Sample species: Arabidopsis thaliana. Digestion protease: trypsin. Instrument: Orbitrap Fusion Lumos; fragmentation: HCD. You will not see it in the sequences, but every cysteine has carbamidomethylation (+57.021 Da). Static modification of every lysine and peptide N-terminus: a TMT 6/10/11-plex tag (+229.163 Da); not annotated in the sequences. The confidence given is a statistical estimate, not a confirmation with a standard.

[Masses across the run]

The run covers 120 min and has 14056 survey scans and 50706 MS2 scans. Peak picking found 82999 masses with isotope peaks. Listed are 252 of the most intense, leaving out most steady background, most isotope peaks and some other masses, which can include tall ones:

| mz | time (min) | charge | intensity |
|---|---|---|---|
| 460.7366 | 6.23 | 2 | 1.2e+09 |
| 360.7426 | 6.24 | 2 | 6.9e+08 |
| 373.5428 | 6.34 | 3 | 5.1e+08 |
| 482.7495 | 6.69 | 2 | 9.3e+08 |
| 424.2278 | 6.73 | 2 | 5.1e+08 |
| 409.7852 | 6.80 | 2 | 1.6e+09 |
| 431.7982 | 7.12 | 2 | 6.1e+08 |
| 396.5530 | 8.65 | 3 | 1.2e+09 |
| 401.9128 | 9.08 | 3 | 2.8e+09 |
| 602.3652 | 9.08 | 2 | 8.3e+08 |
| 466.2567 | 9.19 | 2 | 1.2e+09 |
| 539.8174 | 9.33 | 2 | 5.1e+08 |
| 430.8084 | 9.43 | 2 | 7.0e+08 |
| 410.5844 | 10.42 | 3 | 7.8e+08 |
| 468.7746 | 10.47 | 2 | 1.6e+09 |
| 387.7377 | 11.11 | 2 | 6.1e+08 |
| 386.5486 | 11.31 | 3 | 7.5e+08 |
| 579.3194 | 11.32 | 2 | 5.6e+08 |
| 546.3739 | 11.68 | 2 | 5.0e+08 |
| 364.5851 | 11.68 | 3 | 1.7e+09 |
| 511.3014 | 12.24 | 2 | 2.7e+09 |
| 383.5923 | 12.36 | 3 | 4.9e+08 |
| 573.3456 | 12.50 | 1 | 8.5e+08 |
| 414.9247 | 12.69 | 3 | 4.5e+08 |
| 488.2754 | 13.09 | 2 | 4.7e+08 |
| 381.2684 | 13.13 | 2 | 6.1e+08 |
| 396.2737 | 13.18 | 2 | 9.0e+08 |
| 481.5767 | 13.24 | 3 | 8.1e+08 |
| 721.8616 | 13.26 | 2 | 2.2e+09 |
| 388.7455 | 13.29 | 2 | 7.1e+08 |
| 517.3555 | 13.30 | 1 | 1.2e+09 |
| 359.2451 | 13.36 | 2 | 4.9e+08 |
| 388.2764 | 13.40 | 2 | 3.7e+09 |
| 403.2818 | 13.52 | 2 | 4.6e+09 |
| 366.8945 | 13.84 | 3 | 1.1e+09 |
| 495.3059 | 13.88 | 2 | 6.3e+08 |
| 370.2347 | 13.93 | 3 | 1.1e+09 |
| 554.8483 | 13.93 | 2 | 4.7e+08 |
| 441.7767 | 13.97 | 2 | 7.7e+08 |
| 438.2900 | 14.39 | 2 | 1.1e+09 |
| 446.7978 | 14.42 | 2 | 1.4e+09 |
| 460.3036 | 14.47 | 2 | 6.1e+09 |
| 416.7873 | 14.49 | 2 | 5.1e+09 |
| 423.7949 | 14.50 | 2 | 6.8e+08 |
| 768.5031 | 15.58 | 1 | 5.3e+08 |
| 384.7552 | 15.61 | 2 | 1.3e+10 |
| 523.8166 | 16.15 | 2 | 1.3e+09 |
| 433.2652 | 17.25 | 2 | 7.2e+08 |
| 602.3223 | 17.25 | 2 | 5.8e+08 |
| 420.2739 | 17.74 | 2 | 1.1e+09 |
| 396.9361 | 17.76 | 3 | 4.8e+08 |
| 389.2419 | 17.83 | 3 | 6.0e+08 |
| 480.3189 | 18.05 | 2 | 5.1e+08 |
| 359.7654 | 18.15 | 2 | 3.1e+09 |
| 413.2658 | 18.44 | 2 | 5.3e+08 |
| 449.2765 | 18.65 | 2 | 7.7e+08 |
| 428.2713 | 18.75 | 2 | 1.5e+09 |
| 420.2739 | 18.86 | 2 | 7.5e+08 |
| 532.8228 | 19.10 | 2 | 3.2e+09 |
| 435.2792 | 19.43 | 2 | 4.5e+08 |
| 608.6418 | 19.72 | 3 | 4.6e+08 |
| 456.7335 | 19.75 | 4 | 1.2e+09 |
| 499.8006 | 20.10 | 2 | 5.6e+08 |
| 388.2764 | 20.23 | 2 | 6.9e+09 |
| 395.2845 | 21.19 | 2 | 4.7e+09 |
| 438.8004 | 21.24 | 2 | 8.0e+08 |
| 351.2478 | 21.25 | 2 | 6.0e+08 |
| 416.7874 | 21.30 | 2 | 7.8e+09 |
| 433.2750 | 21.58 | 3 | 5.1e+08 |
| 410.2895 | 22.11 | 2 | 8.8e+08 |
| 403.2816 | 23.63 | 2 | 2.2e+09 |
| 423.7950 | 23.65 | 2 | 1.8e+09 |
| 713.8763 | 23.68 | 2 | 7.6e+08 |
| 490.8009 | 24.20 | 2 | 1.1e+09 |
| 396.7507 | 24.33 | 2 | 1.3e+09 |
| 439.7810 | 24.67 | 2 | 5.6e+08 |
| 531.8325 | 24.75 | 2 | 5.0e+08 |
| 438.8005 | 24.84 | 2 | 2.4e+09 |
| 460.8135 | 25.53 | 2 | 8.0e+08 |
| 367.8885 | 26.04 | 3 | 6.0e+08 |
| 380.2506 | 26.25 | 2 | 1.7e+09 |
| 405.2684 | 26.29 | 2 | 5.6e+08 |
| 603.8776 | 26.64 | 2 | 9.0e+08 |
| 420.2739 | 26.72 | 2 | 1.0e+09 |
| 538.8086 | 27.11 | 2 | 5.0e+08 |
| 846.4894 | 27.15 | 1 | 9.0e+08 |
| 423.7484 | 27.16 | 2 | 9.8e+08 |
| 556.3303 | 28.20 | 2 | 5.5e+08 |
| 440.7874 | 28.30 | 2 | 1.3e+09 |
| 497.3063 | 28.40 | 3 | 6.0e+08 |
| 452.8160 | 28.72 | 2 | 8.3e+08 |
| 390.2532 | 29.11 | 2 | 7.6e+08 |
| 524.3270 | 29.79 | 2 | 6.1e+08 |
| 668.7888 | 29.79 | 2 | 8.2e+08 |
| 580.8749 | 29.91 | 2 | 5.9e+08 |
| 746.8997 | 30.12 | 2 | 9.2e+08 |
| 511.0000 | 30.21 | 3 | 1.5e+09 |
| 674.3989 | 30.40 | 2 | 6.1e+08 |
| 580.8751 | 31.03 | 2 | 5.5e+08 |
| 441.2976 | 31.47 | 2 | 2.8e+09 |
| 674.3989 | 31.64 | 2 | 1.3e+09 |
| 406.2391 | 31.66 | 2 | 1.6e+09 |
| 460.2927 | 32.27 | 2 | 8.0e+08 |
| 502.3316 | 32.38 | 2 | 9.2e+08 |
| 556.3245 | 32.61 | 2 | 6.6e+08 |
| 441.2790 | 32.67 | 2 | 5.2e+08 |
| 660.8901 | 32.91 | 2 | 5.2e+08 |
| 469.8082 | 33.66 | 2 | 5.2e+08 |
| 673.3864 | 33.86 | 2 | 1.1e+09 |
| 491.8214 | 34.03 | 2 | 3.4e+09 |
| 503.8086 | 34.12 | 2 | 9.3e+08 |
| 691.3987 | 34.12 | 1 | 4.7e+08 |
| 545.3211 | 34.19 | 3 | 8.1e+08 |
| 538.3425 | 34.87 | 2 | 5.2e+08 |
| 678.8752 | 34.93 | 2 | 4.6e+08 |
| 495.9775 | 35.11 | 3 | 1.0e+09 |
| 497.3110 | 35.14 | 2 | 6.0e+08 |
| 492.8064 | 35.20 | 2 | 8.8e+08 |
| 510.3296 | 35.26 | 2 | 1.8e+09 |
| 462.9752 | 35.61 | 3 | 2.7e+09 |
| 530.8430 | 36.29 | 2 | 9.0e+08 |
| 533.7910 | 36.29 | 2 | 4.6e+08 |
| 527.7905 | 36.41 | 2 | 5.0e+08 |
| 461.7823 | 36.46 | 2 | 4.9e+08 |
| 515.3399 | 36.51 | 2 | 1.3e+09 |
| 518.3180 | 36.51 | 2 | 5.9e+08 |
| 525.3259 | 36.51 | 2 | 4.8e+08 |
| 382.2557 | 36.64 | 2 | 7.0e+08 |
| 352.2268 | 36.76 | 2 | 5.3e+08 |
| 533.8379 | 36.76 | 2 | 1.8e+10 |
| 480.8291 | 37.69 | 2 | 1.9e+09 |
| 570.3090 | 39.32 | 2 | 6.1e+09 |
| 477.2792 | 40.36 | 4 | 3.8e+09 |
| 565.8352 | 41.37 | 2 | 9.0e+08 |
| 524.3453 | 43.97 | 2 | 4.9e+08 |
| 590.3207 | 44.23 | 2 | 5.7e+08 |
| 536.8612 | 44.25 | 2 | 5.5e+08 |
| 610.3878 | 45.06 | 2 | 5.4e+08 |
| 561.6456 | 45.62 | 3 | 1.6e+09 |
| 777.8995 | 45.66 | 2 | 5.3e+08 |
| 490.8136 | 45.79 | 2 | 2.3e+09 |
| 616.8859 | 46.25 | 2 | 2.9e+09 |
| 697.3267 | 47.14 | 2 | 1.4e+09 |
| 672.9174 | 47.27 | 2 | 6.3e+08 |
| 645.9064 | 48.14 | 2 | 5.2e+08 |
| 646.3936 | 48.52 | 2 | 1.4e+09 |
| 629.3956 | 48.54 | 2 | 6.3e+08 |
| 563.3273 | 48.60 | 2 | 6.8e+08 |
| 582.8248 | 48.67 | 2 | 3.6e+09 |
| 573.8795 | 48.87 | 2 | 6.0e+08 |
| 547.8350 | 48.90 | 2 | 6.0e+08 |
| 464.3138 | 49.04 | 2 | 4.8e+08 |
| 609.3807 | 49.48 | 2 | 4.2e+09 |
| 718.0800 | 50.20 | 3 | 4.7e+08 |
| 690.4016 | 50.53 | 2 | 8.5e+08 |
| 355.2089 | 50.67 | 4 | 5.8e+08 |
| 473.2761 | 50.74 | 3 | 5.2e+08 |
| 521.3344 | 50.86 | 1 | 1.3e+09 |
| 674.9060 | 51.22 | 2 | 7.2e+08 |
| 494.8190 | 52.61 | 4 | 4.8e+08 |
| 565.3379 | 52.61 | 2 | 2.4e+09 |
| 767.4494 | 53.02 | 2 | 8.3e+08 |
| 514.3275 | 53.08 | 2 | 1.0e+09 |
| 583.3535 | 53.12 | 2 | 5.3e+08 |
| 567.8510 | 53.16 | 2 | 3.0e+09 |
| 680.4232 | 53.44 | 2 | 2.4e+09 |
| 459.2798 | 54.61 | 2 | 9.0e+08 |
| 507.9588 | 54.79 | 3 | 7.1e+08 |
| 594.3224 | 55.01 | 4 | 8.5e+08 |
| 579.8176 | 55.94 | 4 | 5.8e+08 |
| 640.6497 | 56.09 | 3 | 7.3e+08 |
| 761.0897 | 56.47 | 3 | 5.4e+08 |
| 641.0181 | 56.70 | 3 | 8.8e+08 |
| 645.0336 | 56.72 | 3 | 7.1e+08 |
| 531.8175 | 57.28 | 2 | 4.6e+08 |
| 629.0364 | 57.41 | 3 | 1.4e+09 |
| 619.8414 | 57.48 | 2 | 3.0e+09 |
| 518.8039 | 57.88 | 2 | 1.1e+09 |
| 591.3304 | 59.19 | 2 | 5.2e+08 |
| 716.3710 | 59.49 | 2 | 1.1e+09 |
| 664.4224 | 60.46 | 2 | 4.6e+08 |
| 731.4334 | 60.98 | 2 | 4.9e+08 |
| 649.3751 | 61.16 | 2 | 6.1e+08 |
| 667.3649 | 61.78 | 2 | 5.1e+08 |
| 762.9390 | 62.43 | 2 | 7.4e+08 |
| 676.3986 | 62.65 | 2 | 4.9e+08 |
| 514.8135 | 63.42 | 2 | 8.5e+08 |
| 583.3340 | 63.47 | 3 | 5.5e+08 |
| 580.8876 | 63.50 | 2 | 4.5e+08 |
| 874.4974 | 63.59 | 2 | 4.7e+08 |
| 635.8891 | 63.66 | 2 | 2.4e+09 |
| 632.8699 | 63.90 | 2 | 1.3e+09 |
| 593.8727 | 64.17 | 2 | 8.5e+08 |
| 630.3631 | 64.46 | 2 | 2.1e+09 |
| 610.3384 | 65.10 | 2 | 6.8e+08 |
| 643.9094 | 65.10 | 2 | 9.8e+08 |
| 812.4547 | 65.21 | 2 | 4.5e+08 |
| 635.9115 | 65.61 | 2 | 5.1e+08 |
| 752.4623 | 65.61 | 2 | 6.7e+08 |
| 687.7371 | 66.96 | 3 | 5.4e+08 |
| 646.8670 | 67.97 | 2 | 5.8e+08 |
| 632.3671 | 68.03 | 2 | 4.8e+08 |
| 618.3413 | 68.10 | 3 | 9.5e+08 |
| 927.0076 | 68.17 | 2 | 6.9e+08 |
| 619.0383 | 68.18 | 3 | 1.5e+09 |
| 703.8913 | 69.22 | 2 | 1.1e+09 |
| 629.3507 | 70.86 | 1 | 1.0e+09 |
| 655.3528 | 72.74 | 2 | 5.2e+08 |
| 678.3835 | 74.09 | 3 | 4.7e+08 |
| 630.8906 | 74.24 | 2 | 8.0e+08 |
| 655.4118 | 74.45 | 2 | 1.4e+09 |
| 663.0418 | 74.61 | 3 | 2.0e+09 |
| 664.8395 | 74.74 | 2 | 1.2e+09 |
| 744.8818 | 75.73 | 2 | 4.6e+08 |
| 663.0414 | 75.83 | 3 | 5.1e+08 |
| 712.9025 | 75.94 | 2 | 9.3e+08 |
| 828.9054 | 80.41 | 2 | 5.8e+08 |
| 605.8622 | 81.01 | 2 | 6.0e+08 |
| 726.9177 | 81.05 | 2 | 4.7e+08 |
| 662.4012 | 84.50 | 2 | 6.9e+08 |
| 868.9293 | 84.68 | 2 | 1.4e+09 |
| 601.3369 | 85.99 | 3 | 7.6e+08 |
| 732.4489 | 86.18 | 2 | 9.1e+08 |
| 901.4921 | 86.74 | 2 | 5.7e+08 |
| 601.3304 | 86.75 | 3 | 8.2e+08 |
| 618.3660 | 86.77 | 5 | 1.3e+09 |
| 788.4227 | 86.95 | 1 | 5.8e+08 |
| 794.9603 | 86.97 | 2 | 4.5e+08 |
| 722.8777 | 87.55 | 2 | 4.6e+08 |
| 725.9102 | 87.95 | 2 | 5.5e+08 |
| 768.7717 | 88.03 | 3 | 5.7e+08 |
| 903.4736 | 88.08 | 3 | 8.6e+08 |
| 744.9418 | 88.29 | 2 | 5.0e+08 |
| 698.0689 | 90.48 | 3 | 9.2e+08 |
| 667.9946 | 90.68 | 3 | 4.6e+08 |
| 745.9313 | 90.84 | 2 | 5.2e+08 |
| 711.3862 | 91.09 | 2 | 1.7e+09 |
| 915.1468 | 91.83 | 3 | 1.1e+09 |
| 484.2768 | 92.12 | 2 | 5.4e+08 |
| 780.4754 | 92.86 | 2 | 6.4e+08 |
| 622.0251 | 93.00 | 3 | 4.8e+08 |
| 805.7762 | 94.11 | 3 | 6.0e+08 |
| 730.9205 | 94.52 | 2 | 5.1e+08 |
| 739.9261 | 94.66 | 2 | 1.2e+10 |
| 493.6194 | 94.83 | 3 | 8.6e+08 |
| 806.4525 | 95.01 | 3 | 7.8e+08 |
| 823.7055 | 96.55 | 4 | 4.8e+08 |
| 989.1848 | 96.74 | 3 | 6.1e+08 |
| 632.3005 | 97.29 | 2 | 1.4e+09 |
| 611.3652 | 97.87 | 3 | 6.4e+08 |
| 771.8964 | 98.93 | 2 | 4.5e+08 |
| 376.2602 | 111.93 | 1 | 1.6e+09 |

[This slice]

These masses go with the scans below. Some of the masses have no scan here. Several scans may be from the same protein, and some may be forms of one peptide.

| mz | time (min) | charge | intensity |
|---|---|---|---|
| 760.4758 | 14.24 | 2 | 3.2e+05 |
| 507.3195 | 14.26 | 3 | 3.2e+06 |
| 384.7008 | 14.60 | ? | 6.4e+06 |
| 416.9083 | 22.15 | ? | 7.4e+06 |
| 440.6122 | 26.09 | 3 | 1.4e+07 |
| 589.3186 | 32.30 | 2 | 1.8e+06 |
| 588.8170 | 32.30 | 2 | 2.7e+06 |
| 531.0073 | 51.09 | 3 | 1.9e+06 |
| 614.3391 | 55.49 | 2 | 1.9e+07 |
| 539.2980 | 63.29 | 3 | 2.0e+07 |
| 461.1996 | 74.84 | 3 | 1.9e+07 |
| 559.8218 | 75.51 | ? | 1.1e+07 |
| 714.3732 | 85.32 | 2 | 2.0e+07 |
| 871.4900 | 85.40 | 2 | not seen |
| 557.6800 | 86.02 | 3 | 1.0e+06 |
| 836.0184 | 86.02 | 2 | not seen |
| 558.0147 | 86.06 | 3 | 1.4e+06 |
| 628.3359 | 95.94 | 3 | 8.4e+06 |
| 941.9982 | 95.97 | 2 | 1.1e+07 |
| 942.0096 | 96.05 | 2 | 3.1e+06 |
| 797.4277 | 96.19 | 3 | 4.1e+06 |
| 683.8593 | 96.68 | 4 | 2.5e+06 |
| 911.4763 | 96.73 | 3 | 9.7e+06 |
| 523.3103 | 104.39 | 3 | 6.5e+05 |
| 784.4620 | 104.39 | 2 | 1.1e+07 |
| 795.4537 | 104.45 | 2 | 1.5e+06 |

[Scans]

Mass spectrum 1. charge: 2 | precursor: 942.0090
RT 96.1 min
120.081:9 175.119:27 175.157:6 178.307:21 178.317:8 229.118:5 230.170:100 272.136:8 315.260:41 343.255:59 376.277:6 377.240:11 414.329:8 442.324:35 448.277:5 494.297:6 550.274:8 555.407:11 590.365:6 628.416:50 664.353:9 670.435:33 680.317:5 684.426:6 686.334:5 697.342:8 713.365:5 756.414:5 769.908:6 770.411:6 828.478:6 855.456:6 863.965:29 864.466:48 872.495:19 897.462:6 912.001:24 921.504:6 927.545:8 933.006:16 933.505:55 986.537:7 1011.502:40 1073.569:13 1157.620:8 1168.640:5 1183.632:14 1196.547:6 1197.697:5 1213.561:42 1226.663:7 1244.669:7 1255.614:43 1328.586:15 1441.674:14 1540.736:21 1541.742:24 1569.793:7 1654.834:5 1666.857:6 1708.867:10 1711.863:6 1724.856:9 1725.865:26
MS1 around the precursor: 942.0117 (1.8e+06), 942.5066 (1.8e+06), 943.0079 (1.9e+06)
Peptide: IVLDSDNSLFGGFNR
Assignment confidence: fairly confident, 90%
Other candidates: n/a
From: 1,4-alpha-glucan-branching enzyme 2-1, chloroplastic/amyloplastic (SBE2.1, O23647)
Interpreted peaks:
m/z 175.119: y1+
m/z 550.274: y5+
m/z 697.342: y6+
m/z 897.462: y8+
m/z 1011.502: y9+
m/z 1213.561: y11+
m/z 1328.586: y12+
m/z 1441.674: y13+
m/z 1540.736: y14+
m/z 343.255: b1+
m/z 442.324: b2+
m/z 555.407: b3+
m/z 670.435: b4+
m/z 872.495: b6+
m/z 986.537: b7+
m/z 1073.569: b8+
m/z 1708.867: b14+
m/z 272.136: y2-NH3+
m/z 680.317: y6-NH3+
m/z 1168.640: b9-H2O+
m/z 315.260: a1+
m/z 414.329: a2+
m/z 229.118: internal LD
m/z 120.081: F immonium
m/z 230.170: cleaved tag
m/z 1541.742: y14+ isotope

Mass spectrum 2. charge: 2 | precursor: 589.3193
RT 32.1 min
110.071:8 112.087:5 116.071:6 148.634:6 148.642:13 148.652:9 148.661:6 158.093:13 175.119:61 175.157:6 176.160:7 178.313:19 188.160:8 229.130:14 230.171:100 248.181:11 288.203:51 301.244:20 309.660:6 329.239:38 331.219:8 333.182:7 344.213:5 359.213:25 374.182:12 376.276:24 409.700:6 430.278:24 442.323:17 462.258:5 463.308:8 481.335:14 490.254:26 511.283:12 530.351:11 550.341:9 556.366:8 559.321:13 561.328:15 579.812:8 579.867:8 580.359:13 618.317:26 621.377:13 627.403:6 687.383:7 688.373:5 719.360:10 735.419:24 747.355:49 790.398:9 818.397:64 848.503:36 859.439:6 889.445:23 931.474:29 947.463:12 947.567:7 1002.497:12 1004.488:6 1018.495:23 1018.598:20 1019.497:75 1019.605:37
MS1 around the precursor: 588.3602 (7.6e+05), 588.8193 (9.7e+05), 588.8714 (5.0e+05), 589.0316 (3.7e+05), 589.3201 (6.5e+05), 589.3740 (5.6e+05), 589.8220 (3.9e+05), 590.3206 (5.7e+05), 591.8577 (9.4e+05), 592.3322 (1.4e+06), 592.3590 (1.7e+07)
Peptide: EMQEALAR with an M+1 precursor
Assignment confidence: confident, 99%
Other candidates: n/a
From: Eukaryotic translation initiation factor 5B (AT9943_LOCUS5686, A0A7G2E3E1)
Interpreted peaks:
m/z 175.119: y1+
m/z 430.278: y4+
m/z 559.321: y5+
m/z 687.383: y6+
m/z 359.213: b1+
m/z 490.254: b2+
m/z 618.317: b3+
m/z 747.355: b4+
m/z 818.397: b5+
m/z 931.474: b6+
m/z 158.093: y1-NH3+
m/z 229.130: y2-NH3+
m/z 331.219: a1+
m/z 462.258: a2+
m/z 719.360: a4+
m/z 790.398: a5+
m/z 579.812: precursor-H2O++
m/z 112.087: R-NH3 immonium
m/z 230.171: cleaved tag

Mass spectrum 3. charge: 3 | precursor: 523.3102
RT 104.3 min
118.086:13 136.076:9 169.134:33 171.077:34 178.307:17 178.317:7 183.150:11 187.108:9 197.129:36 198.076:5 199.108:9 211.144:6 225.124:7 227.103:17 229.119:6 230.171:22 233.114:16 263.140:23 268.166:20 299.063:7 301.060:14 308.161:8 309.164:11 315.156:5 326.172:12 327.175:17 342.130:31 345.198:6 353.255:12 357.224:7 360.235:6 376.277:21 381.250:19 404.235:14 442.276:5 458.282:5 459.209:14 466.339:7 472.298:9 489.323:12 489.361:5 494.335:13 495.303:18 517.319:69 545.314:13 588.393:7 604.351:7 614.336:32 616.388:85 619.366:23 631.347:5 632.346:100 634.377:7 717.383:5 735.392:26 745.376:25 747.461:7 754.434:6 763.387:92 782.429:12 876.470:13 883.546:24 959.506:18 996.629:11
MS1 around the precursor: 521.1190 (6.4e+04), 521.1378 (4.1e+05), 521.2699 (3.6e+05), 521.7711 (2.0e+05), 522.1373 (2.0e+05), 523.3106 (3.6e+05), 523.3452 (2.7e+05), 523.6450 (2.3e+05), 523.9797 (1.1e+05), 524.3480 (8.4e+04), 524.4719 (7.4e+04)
Peptide: SSLVPIGLLPEDV
Assignment confidence: confident, 99%
Other candidates: n/a
From: 1,4-alpha-glucan-branching enzyme 2-1, chloroplastic/amyloplastic (SBE2.1, O23647)
Interpreted peaks:
m/z 118.086: y1+
m/z 233.114: y2+
m/z 459.209: y4+
m/z 404.235: b2+
m/z 517.319: b3+
m/z 616.388: b4+
m/z 883.546: b7+
m/z 996.629: b8+
m/z 489.323: a3+
m/z 588.393: a4+
m/z 268.166: internal PIG
m/z 342.130: internal PED
m/z 381.250: internal PIGL
m/z 494.335: internal PIGLL
m/z 230.171: cleaved tag

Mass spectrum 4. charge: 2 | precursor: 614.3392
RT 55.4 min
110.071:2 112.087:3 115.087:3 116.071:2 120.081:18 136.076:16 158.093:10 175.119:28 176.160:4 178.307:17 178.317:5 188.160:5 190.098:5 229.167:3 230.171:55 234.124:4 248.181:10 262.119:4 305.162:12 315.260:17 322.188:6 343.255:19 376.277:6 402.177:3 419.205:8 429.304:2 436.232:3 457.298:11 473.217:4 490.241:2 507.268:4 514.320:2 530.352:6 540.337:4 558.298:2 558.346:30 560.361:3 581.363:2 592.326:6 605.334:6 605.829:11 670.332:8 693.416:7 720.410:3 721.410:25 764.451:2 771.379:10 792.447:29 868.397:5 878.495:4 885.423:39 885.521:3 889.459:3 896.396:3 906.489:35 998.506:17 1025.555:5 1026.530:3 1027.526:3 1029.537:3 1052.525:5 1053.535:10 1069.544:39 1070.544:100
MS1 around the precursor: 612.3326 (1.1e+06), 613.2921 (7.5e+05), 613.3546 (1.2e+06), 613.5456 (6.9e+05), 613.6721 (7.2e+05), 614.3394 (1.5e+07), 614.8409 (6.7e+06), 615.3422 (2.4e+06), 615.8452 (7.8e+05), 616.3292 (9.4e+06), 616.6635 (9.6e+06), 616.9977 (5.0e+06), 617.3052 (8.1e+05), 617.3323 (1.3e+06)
Peptide: INTYANFR
Assignment confidence: confident, 99%
Other candidates: n/a
From: 1,4-alpha-glucan-branching enzyme 2-1, chloroplastic/amyloplastic (SBE2.1, O23647)
Interpreted peaks:
m/z 175.119: y1+
m/z 322.188: y2+
m/z 436.232: y3+
m/z 507.268: y4+
m/z 670.332: y5+
m/z 771.379: y6+
m/z 885.423: y7+
m/z 343.255: b1+
m/z 457.298: b2+
m/z 558.346: b3+
m/z 721.410: b4+
m/z 792.447: b5+
m/z 906.489: b6+
m/z 158.093: y1-NH3+
m/z 305.162: y2-NH3+
m/z 419.205: y3-NH3+
m/z 490.241: y4-NH3+
m/z 868.397: y7-NH3+
m/z 540.337: b3-H2O+
m/z 889.459: b6-NH3+
m/z 315.260: a1+
m/z 429.304: a2+
m/z 530.352: a3+
m/z 693.416: a4+
m/z 764.451: a5+
m/z 878.495: a6+
m/z 605.334: precursor-H2O++
m/z 605.829: precursor-NH3++
m/z 234.124: internal NF-CO
m/z 262.119: internal NF
m/z 112.087: R-NH3 immonium
m/z 120.081: F immonium
m/z 136.076: Y immonium
m/z 230.171: cleaved tag

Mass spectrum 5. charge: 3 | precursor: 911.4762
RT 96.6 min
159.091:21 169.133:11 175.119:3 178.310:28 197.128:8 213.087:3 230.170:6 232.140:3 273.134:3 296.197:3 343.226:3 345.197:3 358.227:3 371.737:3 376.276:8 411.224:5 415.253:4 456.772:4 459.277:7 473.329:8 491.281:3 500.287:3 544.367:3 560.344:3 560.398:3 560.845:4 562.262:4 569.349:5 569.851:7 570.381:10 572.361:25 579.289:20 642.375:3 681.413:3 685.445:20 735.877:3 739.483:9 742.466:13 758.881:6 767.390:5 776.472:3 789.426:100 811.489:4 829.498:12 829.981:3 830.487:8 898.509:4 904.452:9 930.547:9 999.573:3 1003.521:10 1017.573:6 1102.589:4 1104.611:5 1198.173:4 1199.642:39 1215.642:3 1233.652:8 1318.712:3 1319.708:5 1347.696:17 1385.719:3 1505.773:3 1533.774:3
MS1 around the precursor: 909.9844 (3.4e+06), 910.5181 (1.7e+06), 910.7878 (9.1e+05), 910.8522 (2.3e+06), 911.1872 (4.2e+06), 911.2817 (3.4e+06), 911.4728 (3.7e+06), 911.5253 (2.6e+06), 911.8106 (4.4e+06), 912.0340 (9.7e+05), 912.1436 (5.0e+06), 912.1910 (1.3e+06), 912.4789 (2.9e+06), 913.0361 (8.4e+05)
Peptide: GATILGSTSSENWPVVDPLPSYGR
Assignment confidence: confident, 99%
Other candidates: n/a
From: hypothetical protein (At3g62110, A0A654FJY5)
Interpreted peaks:
m/z 175.119: y1+
m/z 232.140: y2+
m/z 579.289: y5+
m/z 789.426: y7+
m/z 904.452: y8+
m/z 1003.521: y9+
m/z 1102.589: y10+
m/z 1199.642: y11+
m/z 1385.719: y12+
m/z 358.227: b2+
m/z 459.277: b3+
m/z 572.361: b4+
m/z 685.445: b5+
m/z 742.466: b6+
m/z 829.498: b7+
m/z 930.547: b8+
m/z 1017.573: b9+
m/z 1104.611: b10+
m/z 1233.652: b11+
m/z 1347.696: b12+
m/z 1533.774: b13+
m/z 562.262: y5-NH3+
m/z 811.489: b7-H2O+
m/z 999.573: b9-H2O+
m/z 1215.642: b11-H2O+
m/z 544.367: a4+
m/z 1319.708: a12+
m/z 1505.773: a13+
m/z 169.133: internal PV-CO
m/z 197.128: internal PV
m/z 213.087: internal DP
m/z 296.197: internal PVV
m/z 411.224: internal PVVD
m/z 159.091: W immonium
m/z 230.170: cleaved tag

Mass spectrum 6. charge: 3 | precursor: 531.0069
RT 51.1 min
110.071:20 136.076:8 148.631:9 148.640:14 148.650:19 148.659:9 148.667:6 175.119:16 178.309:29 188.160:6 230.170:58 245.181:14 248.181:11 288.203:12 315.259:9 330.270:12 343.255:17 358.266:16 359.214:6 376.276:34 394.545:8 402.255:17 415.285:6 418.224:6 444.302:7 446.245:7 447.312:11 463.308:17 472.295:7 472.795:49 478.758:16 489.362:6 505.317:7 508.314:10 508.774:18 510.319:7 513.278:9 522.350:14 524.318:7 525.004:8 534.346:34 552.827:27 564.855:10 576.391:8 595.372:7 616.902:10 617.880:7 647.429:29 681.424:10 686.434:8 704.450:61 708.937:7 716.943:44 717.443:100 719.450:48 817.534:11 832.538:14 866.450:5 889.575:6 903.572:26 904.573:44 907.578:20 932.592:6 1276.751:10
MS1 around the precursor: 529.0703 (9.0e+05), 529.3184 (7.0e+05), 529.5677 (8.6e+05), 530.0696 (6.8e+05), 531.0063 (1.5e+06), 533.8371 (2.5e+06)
Peptide: ELKDAISK
Assignment confidence: confident, 99%
Other candidates: n/a
From: Eukaryotic translation initiation factor 5B (AT9943_LOCUS5686, A0A7G2E3E1)
Interpreted peaks:
m/z 376.276: y1+
m/z 463.308: y2+
m/z 576.391: y3+
m/z 647.429: y4+
m/z 616.902: y7++
m/z 359.214: b1+
m/z 472.295: b2+
m/z 415.285: b3++
m/z 472.795: b4++
m/z 508.314: b5++
m/z 564.855: b6++
m/z 358.266: y1-H2O+
m/z 444.302: a2+
m/z 525.004: precursor-H2O+++
m/z 230.170: cleaved tag

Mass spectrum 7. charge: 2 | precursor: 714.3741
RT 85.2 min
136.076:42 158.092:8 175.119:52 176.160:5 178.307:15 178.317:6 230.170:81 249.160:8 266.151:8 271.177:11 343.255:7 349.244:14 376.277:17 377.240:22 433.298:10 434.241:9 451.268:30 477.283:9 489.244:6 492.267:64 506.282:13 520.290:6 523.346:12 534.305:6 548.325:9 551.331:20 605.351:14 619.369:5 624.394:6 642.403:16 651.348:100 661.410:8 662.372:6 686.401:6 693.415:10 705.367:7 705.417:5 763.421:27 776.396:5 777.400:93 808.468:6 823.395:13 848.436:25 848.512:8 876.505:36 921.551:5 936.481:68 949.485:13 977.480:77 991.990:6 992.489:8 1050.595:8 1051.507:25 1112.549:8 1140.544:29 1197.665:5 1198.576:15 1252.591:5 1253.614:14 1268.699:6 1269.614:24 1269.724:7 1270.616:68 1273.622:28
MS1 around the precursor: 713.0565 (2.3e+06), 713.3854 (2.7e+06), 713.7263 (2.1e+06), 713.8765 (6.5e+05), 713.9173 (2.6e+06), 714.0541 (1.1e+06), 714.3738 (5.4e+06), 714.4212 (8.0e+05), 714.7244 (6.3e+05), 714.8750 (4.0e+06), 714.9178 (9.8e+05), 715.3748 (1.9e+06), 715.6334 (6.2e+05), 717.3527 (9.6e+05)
Peptide: FDLGDAEYLR
Assignment confidence: confident, 99%
Other candidates: n/a
From: 1,4-alpha-glucan-branching enzyme 2-1, chloroplastic/amyloplastic (SBE2.1, O23647)
Interpreted peaks:
m/z 175.119: y1+
m/z 451.268: y3+
m/z 651.348: y5+
m/z 823.395: y7+
m/z 936.481: y8+
m/z 1051.507: y9+
m/z 377.240: b1+
m/z 492.267: b2+
m/z 605.351: b3+
m/z 662.372: b4+
m/z 777.400: b5+
m/z 848.436: b6+
m/z 977.480: b7+
m/z 1140.544: b8+
m/z 158.092: y1-NH3+
m/z 271.177: y2-NH3+
m/z 434.241: y3-NH3+
m/z 349.244: a1+
m/z 949.485: a7+
m/z 1112.549: a8+
m/z 705.367: precursor-H2O++
m/z 136.076: Y immonium
m/z 230.170: cleaved tag

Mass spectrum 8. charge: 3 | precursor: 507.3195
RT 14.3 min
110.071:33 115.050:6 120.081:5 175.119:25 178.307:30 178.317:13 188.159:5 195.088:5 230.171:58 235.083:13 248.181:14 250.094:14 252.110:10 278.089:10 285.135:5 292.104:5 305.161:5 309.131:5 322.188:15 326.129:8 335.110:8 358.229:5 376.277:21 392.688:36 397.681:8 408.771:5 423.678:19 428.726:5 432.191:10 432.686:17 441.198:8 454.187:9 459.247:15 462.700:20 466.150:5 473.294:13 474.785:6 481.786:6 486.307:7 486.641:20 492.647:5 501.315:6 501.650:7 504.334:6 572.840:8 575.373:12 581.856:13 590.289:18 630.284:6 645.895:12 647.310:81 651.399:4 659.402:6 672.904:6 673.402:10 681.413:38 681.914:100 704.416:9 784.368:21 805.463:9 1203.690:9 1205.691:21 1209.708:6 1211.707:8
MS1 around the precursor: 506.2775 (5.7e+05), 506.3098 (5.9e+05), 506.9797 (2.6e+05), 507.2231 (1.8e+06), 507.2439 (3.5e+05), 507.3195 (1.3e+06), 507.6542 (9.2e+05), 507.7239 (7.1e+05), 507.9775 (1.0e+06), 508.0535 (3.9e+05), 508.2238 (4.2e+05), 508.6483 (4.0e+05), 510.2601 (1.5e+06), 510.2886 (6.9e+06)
Peptide: QKTEAQK
Assignment confidence: fairly confident, 90%
Other candidates: n/a
From: Eukaryotic translation initiation factor 5B (AT9943_LOCUS5686, A0A7G2E3E1)
Interpreted peaks:
m/z 376.277: y1+
m/z 504.334: y2+
m/z 575.373: y3+
m/z 704.416: y4+
m/z 805.463: y5+
m/z 358.229: b1+
m/z 408.771: b3++
m/z 473.294: b4++
m/z 572.840: b6++
m/z 501.315: precursor-H2O+++
m/z 230.171: cleaved tag
m/z 501.650: precursor-H2O+++ isotope

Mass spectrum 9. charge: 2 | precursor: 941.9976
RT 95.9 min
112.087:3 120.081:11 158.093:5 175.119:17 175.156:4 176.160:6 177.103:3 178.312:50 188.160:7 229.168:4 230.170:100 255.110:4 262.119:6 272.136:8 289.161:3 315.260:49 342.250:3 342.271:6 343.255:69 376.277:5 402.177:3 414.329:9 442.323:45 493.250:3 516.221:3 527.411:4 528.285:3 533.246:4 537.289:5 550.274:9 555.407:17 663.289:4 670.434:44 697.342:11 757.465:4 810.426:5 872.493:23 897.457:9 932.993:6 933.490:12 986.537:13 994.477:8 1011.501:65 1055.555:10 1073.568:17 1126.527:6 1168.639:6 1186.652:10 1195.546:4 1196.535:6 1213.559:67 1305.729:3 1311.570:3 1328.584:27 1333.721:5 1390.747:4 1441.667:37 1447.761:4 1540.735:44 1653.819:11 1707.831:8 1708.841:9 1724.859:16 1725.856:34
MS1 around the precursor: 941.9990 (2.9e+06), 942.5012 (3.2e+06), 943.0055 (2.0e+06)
Same precursor as scan 1 and at about the same time. The peaks in common include that scan's y5+, y6+, y8+, y9+, y11+, y12+, y13+ and y14+.
Peptide: IVLDSDNSLFGGFNR
Assignment confidence: confident, 99%
Other candidates: n/a
From: 1,4-alpha-glucan-branching enzyme 2-1, chloroplastic/amyloplastic (SBE2.1, O23647)
Interpreted peaks:
m/z 175.119: y1+
m/z 289.161: y2+
m/z 493.250: y4+
m/z 550.274: y5+
m/z 697.342: y6+
m/z 810.426: y7+
m/z 897.457: y8+
m/z 1011.501: y9+
m/z 1126.527: y10+
m/z 1213.559: y11+
m/z 1328.584: y12+
m/z 1441.667: y13+
m/z 1540.735: y14+
m/z 343.255: b1+
m/z 442.323: b2+
m/z 555.407: b3+
m/z 670.434: b4+
m/z 757.465: b5+
m/z 872.493: b6+
m/z 986.537: b7+
m/z 1073.568: b8+
m/z 1186.652: b9+
m/z 1333.721: b10+
m/z 1390.747: b11+
m/z 1447.761: b12+
m/z 158.093: y1-NH3+
m/z 272.136: y2-NH3+
m/z 533.246: y5-NH3+
m/z 994.477: y9-NH3+
m/z 1195.546: y11-H2O+
m/z 1196.535: y11-NH3+
m/z 1311.570: y12-NH3+
m/z 1055.555: b8-H2O+
m/z 1168.639: b9-H2O+
m/z 315.260: a1+
m/z 414.329: a2+
m/z 527.411: a3+
m/z 1305.729: a10+
m/z 932.993: precursor-H2O++
m/z 933.490: precursor-NH3++
m/z 262.119: internal FN
m/z 112.087: R-NH3 immonium
m/z 120.081: F immonium
m/z 230.170: cleaved tag

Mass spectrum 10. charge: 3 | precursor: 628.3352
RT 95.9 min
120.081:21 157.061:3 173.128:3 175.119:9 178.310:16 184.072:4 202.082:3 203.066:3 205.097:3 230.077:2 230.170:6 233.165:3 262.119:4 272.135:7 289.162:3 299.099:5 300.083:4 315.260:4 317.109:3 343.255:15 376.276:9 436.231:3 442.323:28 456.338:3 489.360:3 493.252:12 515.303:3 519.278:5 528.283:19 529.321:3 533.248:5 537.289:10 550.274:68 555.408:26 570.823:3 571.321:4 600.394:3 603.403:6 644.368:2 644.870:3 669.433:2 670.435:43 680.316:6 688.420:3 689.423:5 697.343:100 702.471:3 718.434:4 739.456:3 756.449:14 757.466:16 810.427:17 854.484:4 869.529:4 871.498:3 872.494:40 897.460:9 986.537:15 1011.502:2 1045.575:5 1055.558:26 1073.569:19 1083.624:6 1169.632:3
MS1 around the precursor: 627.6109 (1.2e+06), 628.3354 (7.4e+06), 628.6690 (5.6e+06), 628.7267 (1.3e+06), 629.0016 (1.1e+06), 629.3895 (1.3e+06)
Same neutral mass as scan 9, at another charge and at about the same time. Recurring here: scan 9's y1+, y2+, y4+, y5+, y6+, y7+, y8+ and y9+.
Peptide: IVLDSDNSLFGGFNR
Assignment confidence: confident, 99%
Other candidates: n/a
From: 1,4-alpha-glucan-branching enzyme 2-1, chloroplastic/amyloplastic (SBE2.1, O23647)
Interpreted peaks:
m/z 175.119: y1+
m/z 289.162: y2+
m/z 436.231: y3+
m/z 493.252: y4+
m/z 550.274: y5+
m/z 697.343: y6+
m/z 810.427: y7+
m/z 897.460: y8+
m/z 1011.502: y9+
m/z 343.255: b1+
m/z 442.323: b2+
m/z 555.408: b3+
m/z 670.435: b4+
m/z 757.466: b5+
m/z 872.494: b6+
m/z 986.537: b7+
m/z 1073.569: b8+
m/z 272.135: y2-NH3+
m/z 533.248: y5-NH3+
m/z 680.316: y6-NH3+
m/z 739.456: b5-H2O+
m/z 854.484: b6-H2O+
m/z 1055.558: b8-H2O+
m/z 1169.632: b9-NH3+
m/z 315.260: a1+
m/z 1045.575: a8+
m/z 184.072: internal NS-H2O
m/z 202.082: internal NS
m/z 203.066: internal DS
m/z 205.097: internal FG
m/z 230.077: internal DN
m/z 262.119: internal FN
m/z 299.099: internal SDN-H2O
m/z 317.109: internal SDN
m/z 120.081: F immonium
m/z 230.170: cleaved tag

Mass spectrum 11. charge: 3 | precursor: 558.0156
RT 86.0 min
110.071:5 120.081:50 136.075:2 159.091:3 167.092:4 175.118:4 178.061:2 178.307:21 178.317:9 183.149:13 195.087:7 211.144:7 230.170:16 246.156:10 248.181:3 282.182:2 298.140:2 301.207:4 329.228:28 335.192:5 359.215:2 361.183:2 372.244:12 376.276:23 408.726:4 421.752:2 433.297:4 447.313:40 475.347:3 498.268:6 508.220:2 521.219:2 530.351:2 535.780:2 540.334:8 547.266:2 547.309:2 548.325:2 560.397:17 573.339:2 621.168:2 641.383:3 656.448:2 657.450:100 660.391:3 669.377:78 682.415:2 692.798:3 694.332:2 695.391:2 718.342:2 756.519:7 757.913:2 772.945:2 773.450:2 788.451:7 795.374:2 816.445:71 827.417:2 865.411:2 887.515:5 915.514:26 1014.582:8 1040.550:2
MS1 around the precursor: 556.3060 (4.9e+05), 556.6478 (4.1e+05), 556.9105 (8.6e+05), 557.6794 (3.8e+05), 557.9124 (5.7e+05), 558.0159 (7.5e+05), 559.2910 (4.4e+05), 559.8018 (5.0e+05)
Peptide: AAPAEFVVPLAK with an M+1 precursor
Assignment confidence: confident, 99%
Other candidates: n/a
From: Auxin response factor 7 (ARF7, P93022)
Interpreted peaks:
m/z 376.276: y1+
m/z 447.313: y2+
m/z 560.397: y3+
m/z 657.450: y4+
m/z 329.228: y4++
m/z 756.519: y5+
m/z 301.207: b1+
m/z 372.244: b2+
m/z 540.334: b4+
m/z 669.377: b5+
m/z 816.445: b6+
m/z 915.514: b7+
m/z 1014.582: b8+
m/z 641.383: a5+
m/z 788.451: a6+
m/z 887.515: a7+
m/z 183.149: internal PL-CO
m/z 211.144: internal PL
m/z 282.182: internal PLA
m/z 298.140: internal PAE
m/z 120.081: F immonium
m/z 230.170: cleaved tag

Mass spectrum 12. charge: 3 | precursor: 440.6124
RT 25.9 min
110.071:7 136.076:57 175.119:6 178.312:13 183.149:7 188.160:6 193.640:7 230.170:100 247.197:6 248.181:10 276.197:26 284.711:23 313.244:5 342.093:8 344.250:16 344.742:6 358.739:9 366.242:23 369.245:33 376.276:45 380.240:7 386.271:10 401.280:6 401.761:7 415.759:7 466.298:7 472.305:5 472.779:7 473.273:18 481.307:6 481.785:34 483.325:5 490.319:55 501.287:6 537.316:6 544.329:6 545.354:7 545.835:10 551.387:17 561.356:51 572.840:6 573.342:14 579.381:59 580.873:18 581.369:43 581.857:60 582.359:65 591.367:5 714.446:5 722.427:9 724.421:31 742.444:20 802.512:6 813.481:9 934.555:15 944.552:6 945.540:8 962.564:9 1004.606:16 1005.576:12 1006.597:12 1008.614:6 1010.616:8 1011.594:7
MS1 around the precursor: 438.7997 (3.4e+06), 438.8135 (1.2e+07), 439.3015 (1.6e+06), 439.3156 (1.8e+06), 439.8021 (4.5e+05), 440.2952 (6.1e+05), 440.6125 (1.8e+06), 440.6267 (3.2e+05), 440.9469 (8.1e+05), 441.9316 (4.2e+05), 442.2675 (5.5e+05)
Peptide: RPIYANK
Assignment confidence: confident, 99%
Other candidates: n/a
From: Eukaryotic translation initiation factor 5B (AT9943_LOCUS5686, A0A7G2E3E1)
Interpreted peaks:
m/z 376.276: y1+
m/z 490.319: y2+
m/z 561.356: y3+
m/z 724.421: y4+
m/z 934.555: y6+
m/z 386.271: b1+
m/z 193.640: b1++
m/z 483.325: b2+
m/z 380.240: b4++
m/z 415.759: b5++
m/z 944.552: b6+
m/z 472.779: b6++
m/z 472.305: y2-H2O+
m/z 544.329: y3-NH3+
m/z 466.298: b2-NH3+
m/z 579.381: b3-NH3+
m/z 742.444: b4-NH3+
m/z 813.481: b5-NH3+
m/z 136.076: Y immonium
m/z 230.170: cleaved tag

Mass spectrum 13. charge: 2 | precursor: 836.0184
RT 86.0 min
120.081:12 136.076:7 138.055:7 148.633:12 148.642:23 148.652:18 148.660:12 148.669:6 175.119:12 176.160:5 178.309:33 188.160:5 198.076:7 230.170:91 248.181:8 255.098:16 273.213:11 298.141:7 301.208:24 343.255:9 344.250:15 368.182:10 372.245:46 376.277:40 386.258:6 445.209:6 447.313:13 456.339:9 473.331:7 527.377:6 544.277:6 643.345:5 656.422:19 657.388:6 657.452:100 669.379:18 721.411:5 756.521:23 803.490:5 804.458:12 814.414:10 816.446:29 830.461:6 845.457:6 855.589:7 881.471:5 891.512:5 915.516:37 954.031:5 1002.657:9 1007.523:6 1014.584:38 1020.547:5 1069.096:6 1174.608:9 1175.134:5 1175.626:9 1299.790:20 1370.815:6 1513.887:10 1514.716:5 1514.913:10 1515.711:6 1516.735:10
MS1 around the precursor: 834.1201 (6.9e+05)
Peptide: AAPAEFVVPLAK
Assignment confidence: confident, 99%
Other candidates: n/a
From: Auxin response factor 7 (ARF7, P93022)
Interpreted peaks:
m/z 376.277: y1+
m/z 447.313: y2+
m/z 657.452: y4+
m/z 756.521: y5+
m/z 855.589: y6+
m/z 1002.657: y7+
m/z 1299.790: y10+
m/z 301.208: b1+
m/z 372.245: b2+
m/z 669.379: b5+
m/z 816.446: b6+
m/z 915.516: b7+
m/z 1014.584: b8+
m/z 273.213: a1+
m/z 344.250: a2+
m/z 298.141: internal PAE
m/z 445.209: internal PAEF
m/z 544.277: internal PAEFV
m/z 643.345: internal PAEFVV
m/z 120.081: F immonium
m/z 230.170: cleaved tag

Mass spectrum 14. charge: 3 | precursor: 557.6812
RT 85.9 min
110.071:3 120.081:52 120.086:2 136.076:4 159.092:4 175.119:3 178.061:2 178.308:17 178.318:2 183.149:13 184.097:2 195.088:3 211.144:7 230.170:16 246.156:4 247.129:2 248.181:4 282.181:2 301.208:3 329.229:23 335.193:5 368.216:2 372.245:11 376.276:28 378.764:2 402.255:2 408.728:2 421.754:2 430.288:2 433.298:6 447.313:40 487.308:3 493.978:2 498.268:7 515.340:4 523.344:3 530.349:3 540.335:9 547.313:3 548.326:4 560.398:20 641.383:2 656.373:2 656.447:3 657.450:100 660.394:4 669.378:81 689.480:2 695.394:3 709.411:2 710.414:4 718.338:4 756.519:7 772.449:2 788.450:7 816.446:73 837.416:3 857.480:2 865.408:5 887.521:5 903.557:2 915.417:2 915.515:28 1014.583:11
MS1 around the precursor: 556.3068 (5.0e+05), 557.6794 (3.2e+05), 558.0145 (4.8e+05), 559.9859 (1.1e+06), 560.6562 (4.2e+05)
Same neutral mass as scan 13, at another charge and at about the same time. Shared peaks include scan 13's b5+, b6+, b7+, b8+, y1+, y2+, y4+ and y5+.
Peptide: AAPAEFVVPLAK
Assignment confidence: confident, 99%
Other candidates: n/a
From: Auxin response factor 7 (ARF7, P93022)
Interpreted peaks:
m/z 376.276: y1+
m/z 447.313: y2+
m/z 560.398: y3+
m/z 657.450: y4+
m/z 329.229: y4++
m/z 756.519: y5+
m/z 378.764: y5++
m/z 301.208: b1+
m/z 372.245: b2+
m/z 540.335: b4+
m/z 669.378: b5+
m/z 816.446: b6+
m/z 915.515: b7+
m/z 1014.583: b8+
m/z 430.288: y2-NH3+
m/z 641.383: a5+
m/z 788.450: a6+
m/z 887.521: a7+
m/z 183.149: internal PL-CO
m/z 211.144: internal PL
m/z 282.181: internal PLA
m/z 120.081: F immonium
m/z 230.170: cleaved tag

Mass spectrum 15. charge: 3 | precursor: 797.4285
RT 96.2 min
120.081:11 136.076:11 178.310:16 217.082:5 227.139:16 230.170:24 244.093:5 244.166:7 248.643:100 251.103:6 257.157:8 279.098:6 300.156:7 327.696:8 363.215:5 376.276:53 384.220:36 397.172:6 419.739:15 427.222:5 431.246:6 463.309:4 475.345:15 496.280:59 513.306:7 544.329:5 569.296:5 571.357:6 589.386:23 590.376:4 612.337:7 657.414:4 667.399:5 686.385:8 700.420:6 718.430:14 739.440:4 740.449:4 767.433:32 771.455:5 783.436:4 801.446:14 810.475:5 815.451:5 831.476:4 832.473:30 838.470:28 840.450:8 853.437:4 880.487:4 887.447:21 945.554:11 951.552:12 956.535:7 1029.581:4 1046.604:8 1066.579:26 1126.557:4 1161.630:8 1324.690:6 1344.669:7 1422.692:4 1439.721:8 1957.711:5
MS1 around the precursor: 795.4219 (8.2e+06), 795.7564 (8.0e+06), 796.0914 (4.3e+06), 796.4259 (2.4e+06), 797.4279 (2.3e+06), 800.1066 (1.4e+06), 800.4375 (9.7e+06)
Peptide: NSLLGGANVDN(+0.98)GFVPDTLLSR with an M+1 precursor
Assignment confidence: tentative, 60%
Other candidates: NSLLGGANVDNGFVPDTLLSR with an M+2 precursor (doubtful, 10%)
Deamidation and a 13C precursor both add about 1 Da.
From: Auxin response factor 7 (ARF7, P93022), if the peptide is right
Interpreted peaks (best match):
m/z 801.446: y7+
m/z 431.246: b2+
m/z 544.329: b3+
m/z 657.414: b4+
m/z 771.455: b6+
m/z 956.535: b8+
m/z 571.357: y5-H2O+
m/z 686.385: y6-H2O+
m/z 783.436: y7-H2O+
m/z 1029.581: y9-H2O+
m/z 120.081: F immonium
m/z 230.170: cleaved tag

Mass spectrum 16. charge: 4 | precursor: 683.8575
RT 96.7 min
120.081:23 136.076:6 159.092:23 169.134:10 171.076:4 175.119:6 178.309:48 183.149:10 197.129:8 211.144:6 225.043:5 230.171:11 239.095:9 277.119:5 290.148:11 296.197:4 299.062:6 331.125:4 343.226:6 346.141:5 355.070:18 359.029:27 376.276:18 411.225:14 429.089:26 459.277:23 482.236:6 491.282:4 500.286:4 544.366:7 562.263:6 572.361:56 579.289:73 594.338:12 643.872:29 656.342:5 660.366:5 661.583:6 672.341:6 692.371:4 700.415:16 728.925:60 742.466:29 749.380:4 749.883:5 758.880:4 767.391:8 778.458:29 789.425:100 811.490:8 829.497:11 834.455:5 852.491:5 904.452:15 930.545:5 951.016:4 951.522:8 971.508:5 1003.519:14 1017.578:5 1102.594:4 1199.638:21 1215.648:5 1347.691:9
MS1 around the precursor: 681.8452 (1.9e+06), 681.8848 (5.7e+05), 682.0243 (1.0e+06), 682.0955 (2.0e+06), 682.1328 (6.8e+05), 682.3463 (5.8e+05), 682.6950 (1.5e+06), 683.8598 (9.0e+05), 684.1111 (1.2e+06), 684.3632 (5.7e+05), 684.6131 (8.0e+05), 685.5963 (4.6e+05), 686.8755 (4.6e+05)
The same neutral mass as scan 5, at another charge and at about the same time. Recurring here: scan 5's b12+, y1+, y5+, y7+, y8+, y9+, y10+ and y11+.
Peptide: GATILGSTSSENWPVVDPLPSYGR
Assignment confidence: confident, 99%
Other candidates: n/a
From: hypothetical protein (At3g62110, A0A654FJY5)
Interpreted peaks:
m/z 175.119: y1+
m/z 482.236: y4+
m/z 579.289: y5+
m/z 290.148: y5++
m/z 692.371: y6+
m/z 789.425: y7+
m/z 904.452: y8+
m/z 1003.519: y9+
m/z 1102.594: y10+
m/z 1199.638: y11+
m/z 459.277: b3+
m/z 572.361: b4+
m/z 742.466: b6+
m/z 829.497: b7+
m/z 930.545: b8+
m/z 1017.578: b9+
m/z 1347.691: b12+
m/z 562.263: y5-NH3+
m/z 811.490: b7-H2O+
m/z 1215.648: b11-H2O+
m/z 544.366: a4+
m/z 169.134: internal PV-CO
m/z 183.149: internal PL-CO
m/z 197.129: internal PV
m/z 211.144: internal PL
m/z 296.197: internal PVV
m/z 331.125: internal SEN
m/z 411.225: internal PVVD
m/z 136.076: Y immonium
m/z 159.092: W immonium
m/z 230.171: cleaved tag

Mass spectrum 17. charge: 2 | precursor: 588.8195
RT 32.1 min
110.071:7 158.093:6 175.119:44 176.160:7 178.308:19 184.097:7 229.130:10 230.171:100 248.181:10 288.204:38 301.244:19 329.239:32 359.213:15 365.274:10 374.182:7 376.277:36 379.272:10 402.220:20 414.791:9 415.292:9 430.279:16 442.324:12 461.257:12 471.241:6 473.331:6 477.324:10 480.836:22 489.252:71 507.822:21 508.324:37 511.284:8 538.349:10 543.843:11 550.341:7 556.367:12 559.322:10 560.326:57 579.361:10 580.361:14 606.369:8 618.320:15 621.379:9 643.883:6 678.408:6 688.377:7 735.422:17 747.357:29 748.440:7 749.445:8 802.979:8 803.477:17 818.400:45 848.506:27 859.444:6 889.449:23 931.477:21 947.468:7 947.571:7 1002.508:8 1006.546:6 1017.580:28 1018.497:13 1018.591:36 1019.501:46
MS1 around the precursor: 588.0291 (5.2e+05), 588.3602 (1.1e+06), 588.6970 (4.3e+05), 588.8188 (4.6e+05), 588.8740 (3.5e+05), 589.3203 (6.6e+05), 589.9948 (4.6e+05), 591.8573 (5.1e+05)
Peptide: EMQEALAR
Assignment confidence: confident, 99%
Other candidates: n/a
From: Eukaryotic translation initiation factor 5B (AT9943_LOCUS5686, A0A7G2E3E1)
Interpreted peaks:
m/z 175.119: y1+
m/z 430.279: y4+
m/z 559.322: y5+
m/z 359.213: b1+
m/z 618.320: b3+
m/z 747.357: b4+
m/z 818.400: b5+
m/z 931.477: b6+
m/z 1002.508: b7+
m/z 158.093: y1-NH3+
m/z 229.130: y2-NH3+
m/z 230.171: cleaved tag

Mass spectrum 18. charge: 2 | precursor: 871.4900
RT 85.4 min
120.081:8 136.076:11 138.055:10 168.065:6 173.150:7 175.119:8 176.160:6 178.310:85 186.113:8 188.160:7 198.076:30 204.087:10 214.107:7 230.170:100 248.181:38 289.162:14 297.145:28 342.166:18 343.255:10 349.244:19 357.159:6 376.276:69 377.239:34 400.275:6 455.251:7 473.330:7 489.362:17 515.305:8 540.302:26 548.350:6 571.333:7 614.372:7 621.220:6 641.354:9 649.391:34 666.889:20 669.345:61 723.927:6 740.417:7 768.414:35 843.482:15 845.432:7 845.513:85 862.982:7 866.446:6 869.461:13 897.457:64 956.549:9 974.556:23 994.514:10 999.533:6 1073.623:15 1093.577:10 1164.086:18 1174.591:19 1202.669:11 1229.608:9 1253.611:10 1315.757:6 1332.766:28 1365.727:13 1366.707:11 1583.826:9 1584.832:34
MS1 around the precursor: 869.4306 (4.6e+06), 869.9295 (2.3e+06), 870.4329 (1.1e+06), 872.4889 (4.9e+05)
Peptide: FYEVEPVCIK
Assignment confidence: fairly confident, 90%
Other candidates: n/a
From: AB hydrolase-1 domain-containing protein (AN1_LOCUS23983, A0A654G615)
Interpreted peaks:
m/z 376.276: y1+
m/z 489.362: y2+
m/z 649.391: y3+
m/z 845.513: y5+
m/z 974.556: y6+
m/z 1073.623: y7+
m/z 1202.669: y8+
m/z 1365.727: y9+
m/z 377.239: b1+
m/z 540.302: b2+
m/z 669.345: b3+
m/z 768.414: b4+
m/z 897.457: b5+
m/z 994.514: b6+
m/z 1093.577: b7+
m/z 1253.611: b8+
m/z 956.549: y6-H2O+
m/z 349.244: a1+
m/z 641.354: a3+
m/z 740.417: a4+
m/z 869.461: a5+
m/z 357.159: internal PVC
m/z 120.081: F immonium
m/z 136.076: Y immonium
m/z 230.170: cleaved tag

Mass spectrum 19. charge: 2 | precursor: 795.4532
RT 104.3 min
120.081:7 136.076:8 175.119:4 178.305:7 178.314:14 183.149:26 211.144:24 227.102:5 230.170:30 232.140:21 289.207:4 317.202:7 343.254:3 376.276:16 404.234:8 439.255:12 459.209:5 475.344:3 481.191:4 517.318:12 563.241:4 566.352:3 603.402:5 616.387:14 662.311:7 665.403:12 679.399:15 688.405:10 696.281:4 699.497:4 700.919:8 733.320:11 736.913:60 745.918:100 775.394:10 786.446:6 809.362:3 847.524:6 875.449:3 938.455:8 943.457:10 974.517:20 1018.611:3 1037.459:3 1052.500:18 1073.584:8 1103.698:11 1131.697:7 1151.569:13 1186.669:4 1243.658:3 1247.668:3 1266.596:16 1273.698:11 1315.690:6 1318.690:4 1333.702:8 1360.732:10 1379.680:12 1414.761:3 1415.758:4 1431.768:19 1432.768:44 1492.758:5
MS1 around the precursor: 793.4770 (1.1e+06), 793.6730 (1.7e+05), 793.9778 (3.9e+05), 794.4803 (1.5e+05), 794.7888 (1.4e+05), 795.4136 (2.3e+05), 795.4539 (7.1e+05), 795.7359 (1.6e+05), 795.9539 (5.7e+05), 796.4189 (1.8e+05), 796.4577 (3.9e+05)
Peptide: unassigned

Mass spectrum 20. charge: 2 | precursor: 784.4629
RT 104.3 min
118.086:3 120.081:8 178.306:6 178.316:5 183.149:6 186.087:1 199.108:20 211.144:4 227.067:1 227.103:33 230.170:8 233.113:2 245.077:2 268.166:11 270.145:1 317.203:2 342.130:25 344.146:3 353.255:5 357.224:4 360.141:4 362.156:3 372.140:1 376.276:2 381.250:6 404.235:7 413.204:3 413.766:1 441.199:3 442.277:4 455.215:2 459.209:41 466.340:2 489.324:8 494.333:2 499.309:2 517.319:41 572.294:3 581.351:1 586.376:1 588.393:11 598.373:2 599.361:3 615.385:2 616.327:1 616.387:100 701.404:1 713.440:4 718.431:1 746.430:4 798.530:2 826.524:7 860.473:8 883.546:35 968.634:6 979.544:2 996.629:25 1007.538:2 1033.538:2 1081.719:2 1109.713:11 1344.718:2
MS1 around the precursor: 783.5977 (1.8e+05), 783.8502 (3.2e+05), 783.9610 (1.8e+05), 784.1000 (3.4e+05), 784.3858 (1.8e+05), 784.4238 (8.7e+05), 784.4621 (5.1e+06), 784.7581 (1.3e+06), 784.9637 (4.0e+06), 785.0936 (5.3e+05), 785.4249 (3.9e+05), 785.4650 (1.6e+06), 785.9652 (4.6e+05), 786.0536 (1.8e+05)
Same neutral mass as scan 3, at another charge and at about the same time. The peaks in common include scan 3's b2+, b3+, b4+, b7+, b8+, y1+, y2+ and y4+.
Peptide: SSLVPIGLLPEDV
Assignment confidence: confident, 99%
Other candidates: n/a
From: 1,4-alpha-glucan-branching enzyme 2-1, chloroplastic/amyloplastic (SBE2.1, O23647)
Interpreted peaks:
m/z 118.086: y1+
m/z 233.113: y2+
m/z 362.156: y3+
m/z 459.209: y4+
m/z 572.294: y5+
m/z 317.203: b1+
m/z 404.235: b2+
m/z 517.319: b3+
m/z 616.387: b4+
m/z 713.440: b5+
m/z 826.524: b6+
m/z 883.546: b7+
m/z 996.629: b8+
m/z 1109.713: b9+
m/z 344.146: y3-H2O+
m/z 441.199: y4-H2O+
m/z 499.309: b3-H2O+
m/z 598.373: b4-H2O+
m/z 489.324: a3+
m/z 588.393: a4+
m/z 798.530: a6+
m/z 968.634: a8+
m/z 1081.719: a9+
m/z 183.149: internal PI-CO
m/z 199.108: internal PE-CO
m/z 211.144: internal PI
m/z 227.067: internal ED-H2O
m/z 227.103: internal PE
m/z 245.077: internal ED
m/z 268.166: internal PIG
m/z 342.130: internal PED
m/z 381.250: internal PIGL
m/z 455.215: internal LPED
m/z 494.333: internal PIGLL
m/z 230.170: cleaved tag

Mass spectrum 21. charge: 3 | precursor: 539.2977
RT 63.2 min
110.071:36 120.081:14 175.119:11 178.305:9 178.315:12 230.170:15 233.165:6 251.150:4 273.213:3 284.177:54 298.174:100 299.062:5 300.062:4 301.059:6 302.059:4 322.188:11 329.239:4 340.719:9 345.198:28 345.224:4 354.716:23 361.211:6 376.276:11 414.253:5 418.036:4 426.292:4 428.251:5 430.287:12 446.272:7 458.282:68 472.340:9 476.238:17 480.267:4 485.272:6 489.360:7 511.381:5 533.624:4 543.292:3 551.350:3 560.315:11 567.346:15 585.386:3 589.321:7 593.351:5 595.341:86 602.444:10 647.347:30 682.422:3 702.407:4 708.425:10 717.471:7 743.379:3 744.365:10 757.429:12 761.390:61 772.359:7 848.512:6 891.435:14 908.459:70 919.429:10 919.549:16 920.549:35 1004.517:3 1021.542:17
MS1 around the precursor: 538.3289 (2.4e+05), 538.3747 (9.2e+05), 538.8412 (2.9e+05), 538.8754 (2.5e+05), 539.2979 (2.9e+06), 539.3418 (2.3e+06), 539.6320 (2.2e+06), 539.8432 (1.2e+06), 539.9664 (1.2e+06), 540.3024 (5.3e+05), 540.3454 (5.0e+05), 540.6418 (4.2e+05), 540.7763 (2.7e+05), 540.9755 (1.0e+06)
Peptide: DLHLFNSNTGIR
Assignment confidence: confident, 99%
Other candidates: n/a
From: hypothetical protein (At3g62110, A0A654FJY5)
Interpreted peaks:
m/z 175.119: y1+
m/z 345.224: y3+
m/z 446.272: y4+
m/z 560.315: y5+
m/z 647.347: y6+
m/z 761.390: y7+
m/z 908.459: y8+
m/z 1021.542: y9+
m/z 345.198: b1+
m/z 458.282: b2+
m/z 595.341: b3+
m/z 298.174: b3++
m/z 708.425: b4+
m/z 354.716: b4++
m/z 428.251: b5++
m/z 485.272: b6++
m/z 543.292: y5-NH3+
m/z 743.379: y7-H2O+
m/z 744.365: y7-NH3+
m/z 891.435: y8-NH3+
m/z 1004.517: y9-NH3+
m/z 430.287: a2+
m/z 567.346: a3+
m/z 533.624: precursor-NH3+++
m/z 251.150: internal LH
m/z 110.071: H immonium
m/z 120.081: F immonium
m/z 230.170: cleaved tag

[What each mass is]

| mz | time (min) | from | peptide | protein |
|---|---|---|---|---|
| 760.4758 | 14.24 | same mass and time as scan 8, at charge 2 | QKTEAQK | Eukaryotic translation initiation factor 5B (A0A7G2E3E1) |
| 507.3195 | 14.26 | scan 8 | QKTEAQK | Eukaryotic translation initiation factor 5B (A0A7G2E3E1) |
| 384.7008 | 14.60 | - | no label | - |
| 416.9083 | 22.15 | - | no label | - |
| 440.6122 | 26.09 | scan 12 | RPIYANK | Eukaryotic translation initiation factor 5B (A0A7G2E3E1) |
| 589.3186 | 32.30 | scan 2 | EMQEALAR with an M+1 precursor | Eukaryotic translation initiation factor 5B (A0A7G2E3E1) |
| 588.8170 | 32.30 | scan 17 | EMQEALAR | Eukaryotic translation initiation factor 5B (A0A7G2E3E1) |
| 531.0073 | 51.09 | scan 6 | ELKDAISK | Eukaryotic translation initiation factor 5B (A0A7G2E3E1) |
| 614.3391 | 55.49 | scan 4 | INTYANFR | SBE2.1 |
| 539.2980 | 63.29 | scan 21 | DLHLFNSNTGIR | hypothetical protein (A0A654FJY5) |
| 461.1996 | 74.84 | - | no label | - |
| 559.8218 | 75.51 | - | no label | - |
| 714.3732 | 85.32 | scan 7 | FDLGDAEYLR | SBE2.1 |
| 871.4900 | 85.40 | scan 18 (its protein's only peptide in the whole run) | FYEVEPVCIK | AB hydrolase-1 domain-containing protein (A0A654G615) (rests on one peptide) |
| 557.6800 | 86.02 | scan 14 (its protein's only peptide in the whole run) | AAPAEFVVPLAK | ARF7 (rests on one peptide) |
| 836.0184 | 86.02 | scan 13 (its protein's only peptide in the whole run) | AAPAEFVVPLAK | ARF7 (rests on one peptide) |
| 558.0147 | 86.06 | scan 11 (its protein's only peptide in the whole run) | AAPAEFVVPLAK with an M+1 precursor | ARF7 (rests on one peptide) |
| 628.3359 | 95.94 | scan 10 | IVLDSDNSLFGGFNR | SBE2.1 |
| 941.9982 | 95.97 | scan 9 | IVLDSDNSLFGGFNR | SBE2.1 |
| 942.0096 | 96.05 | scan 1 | IVLDSDNSLFGGFNR | SBE2.1 |
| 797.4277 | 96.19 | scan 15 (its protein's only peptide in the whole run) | NSLLGGANVDN(+0.98)GFVPDTLLSR with an M+1 precursor (uncertain) | ARF7, if the peptide is right (rests on one peptide) |
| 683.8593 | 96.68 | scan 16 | GATILGSTSSENWPVVDPLPSYGR | hypothetical protein (A0A654FJY5) |
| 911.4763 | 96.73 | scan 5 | GATILGSTSSENWPVVDPLPSYGR | hypothetical protein (A0A654FJY5) |
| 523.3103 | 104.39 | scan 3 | SSLVPIGLLPEDV | SBE2.1 |
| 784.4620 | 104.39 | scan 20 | SSLVPIGLLPEDV | SBE2.1 |
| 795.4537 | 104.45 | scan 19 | no label | - |

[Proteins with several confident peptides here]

- Scans 1, 3, 4, 7, 9, 10 and 20: 4 peptides of 1,4-alpha-glucan-branching enzyme 2-1, chloroplastic/amyloplastic (SBE2.1, O23647). These scans cover residues 342-349, 706-715, 787-801 and 846-858 of its 858 residues.
- Scans 2, 6, 8, 12 and 17: 4 peptides of Eukaryotic translation initiation factor 5B (AT9943_LOCUS5686, A0A7G2E3E1). These scans cover residues 415-422, 484-490, 519-525 and 630-637 of its 1311 residues.
- Scans 5, 16 and 21: 2 peptides of hypothetical protein (At3g62110, A0A654FJY5). These scans cover residues 105-128 and 306-317 of its 471 residues.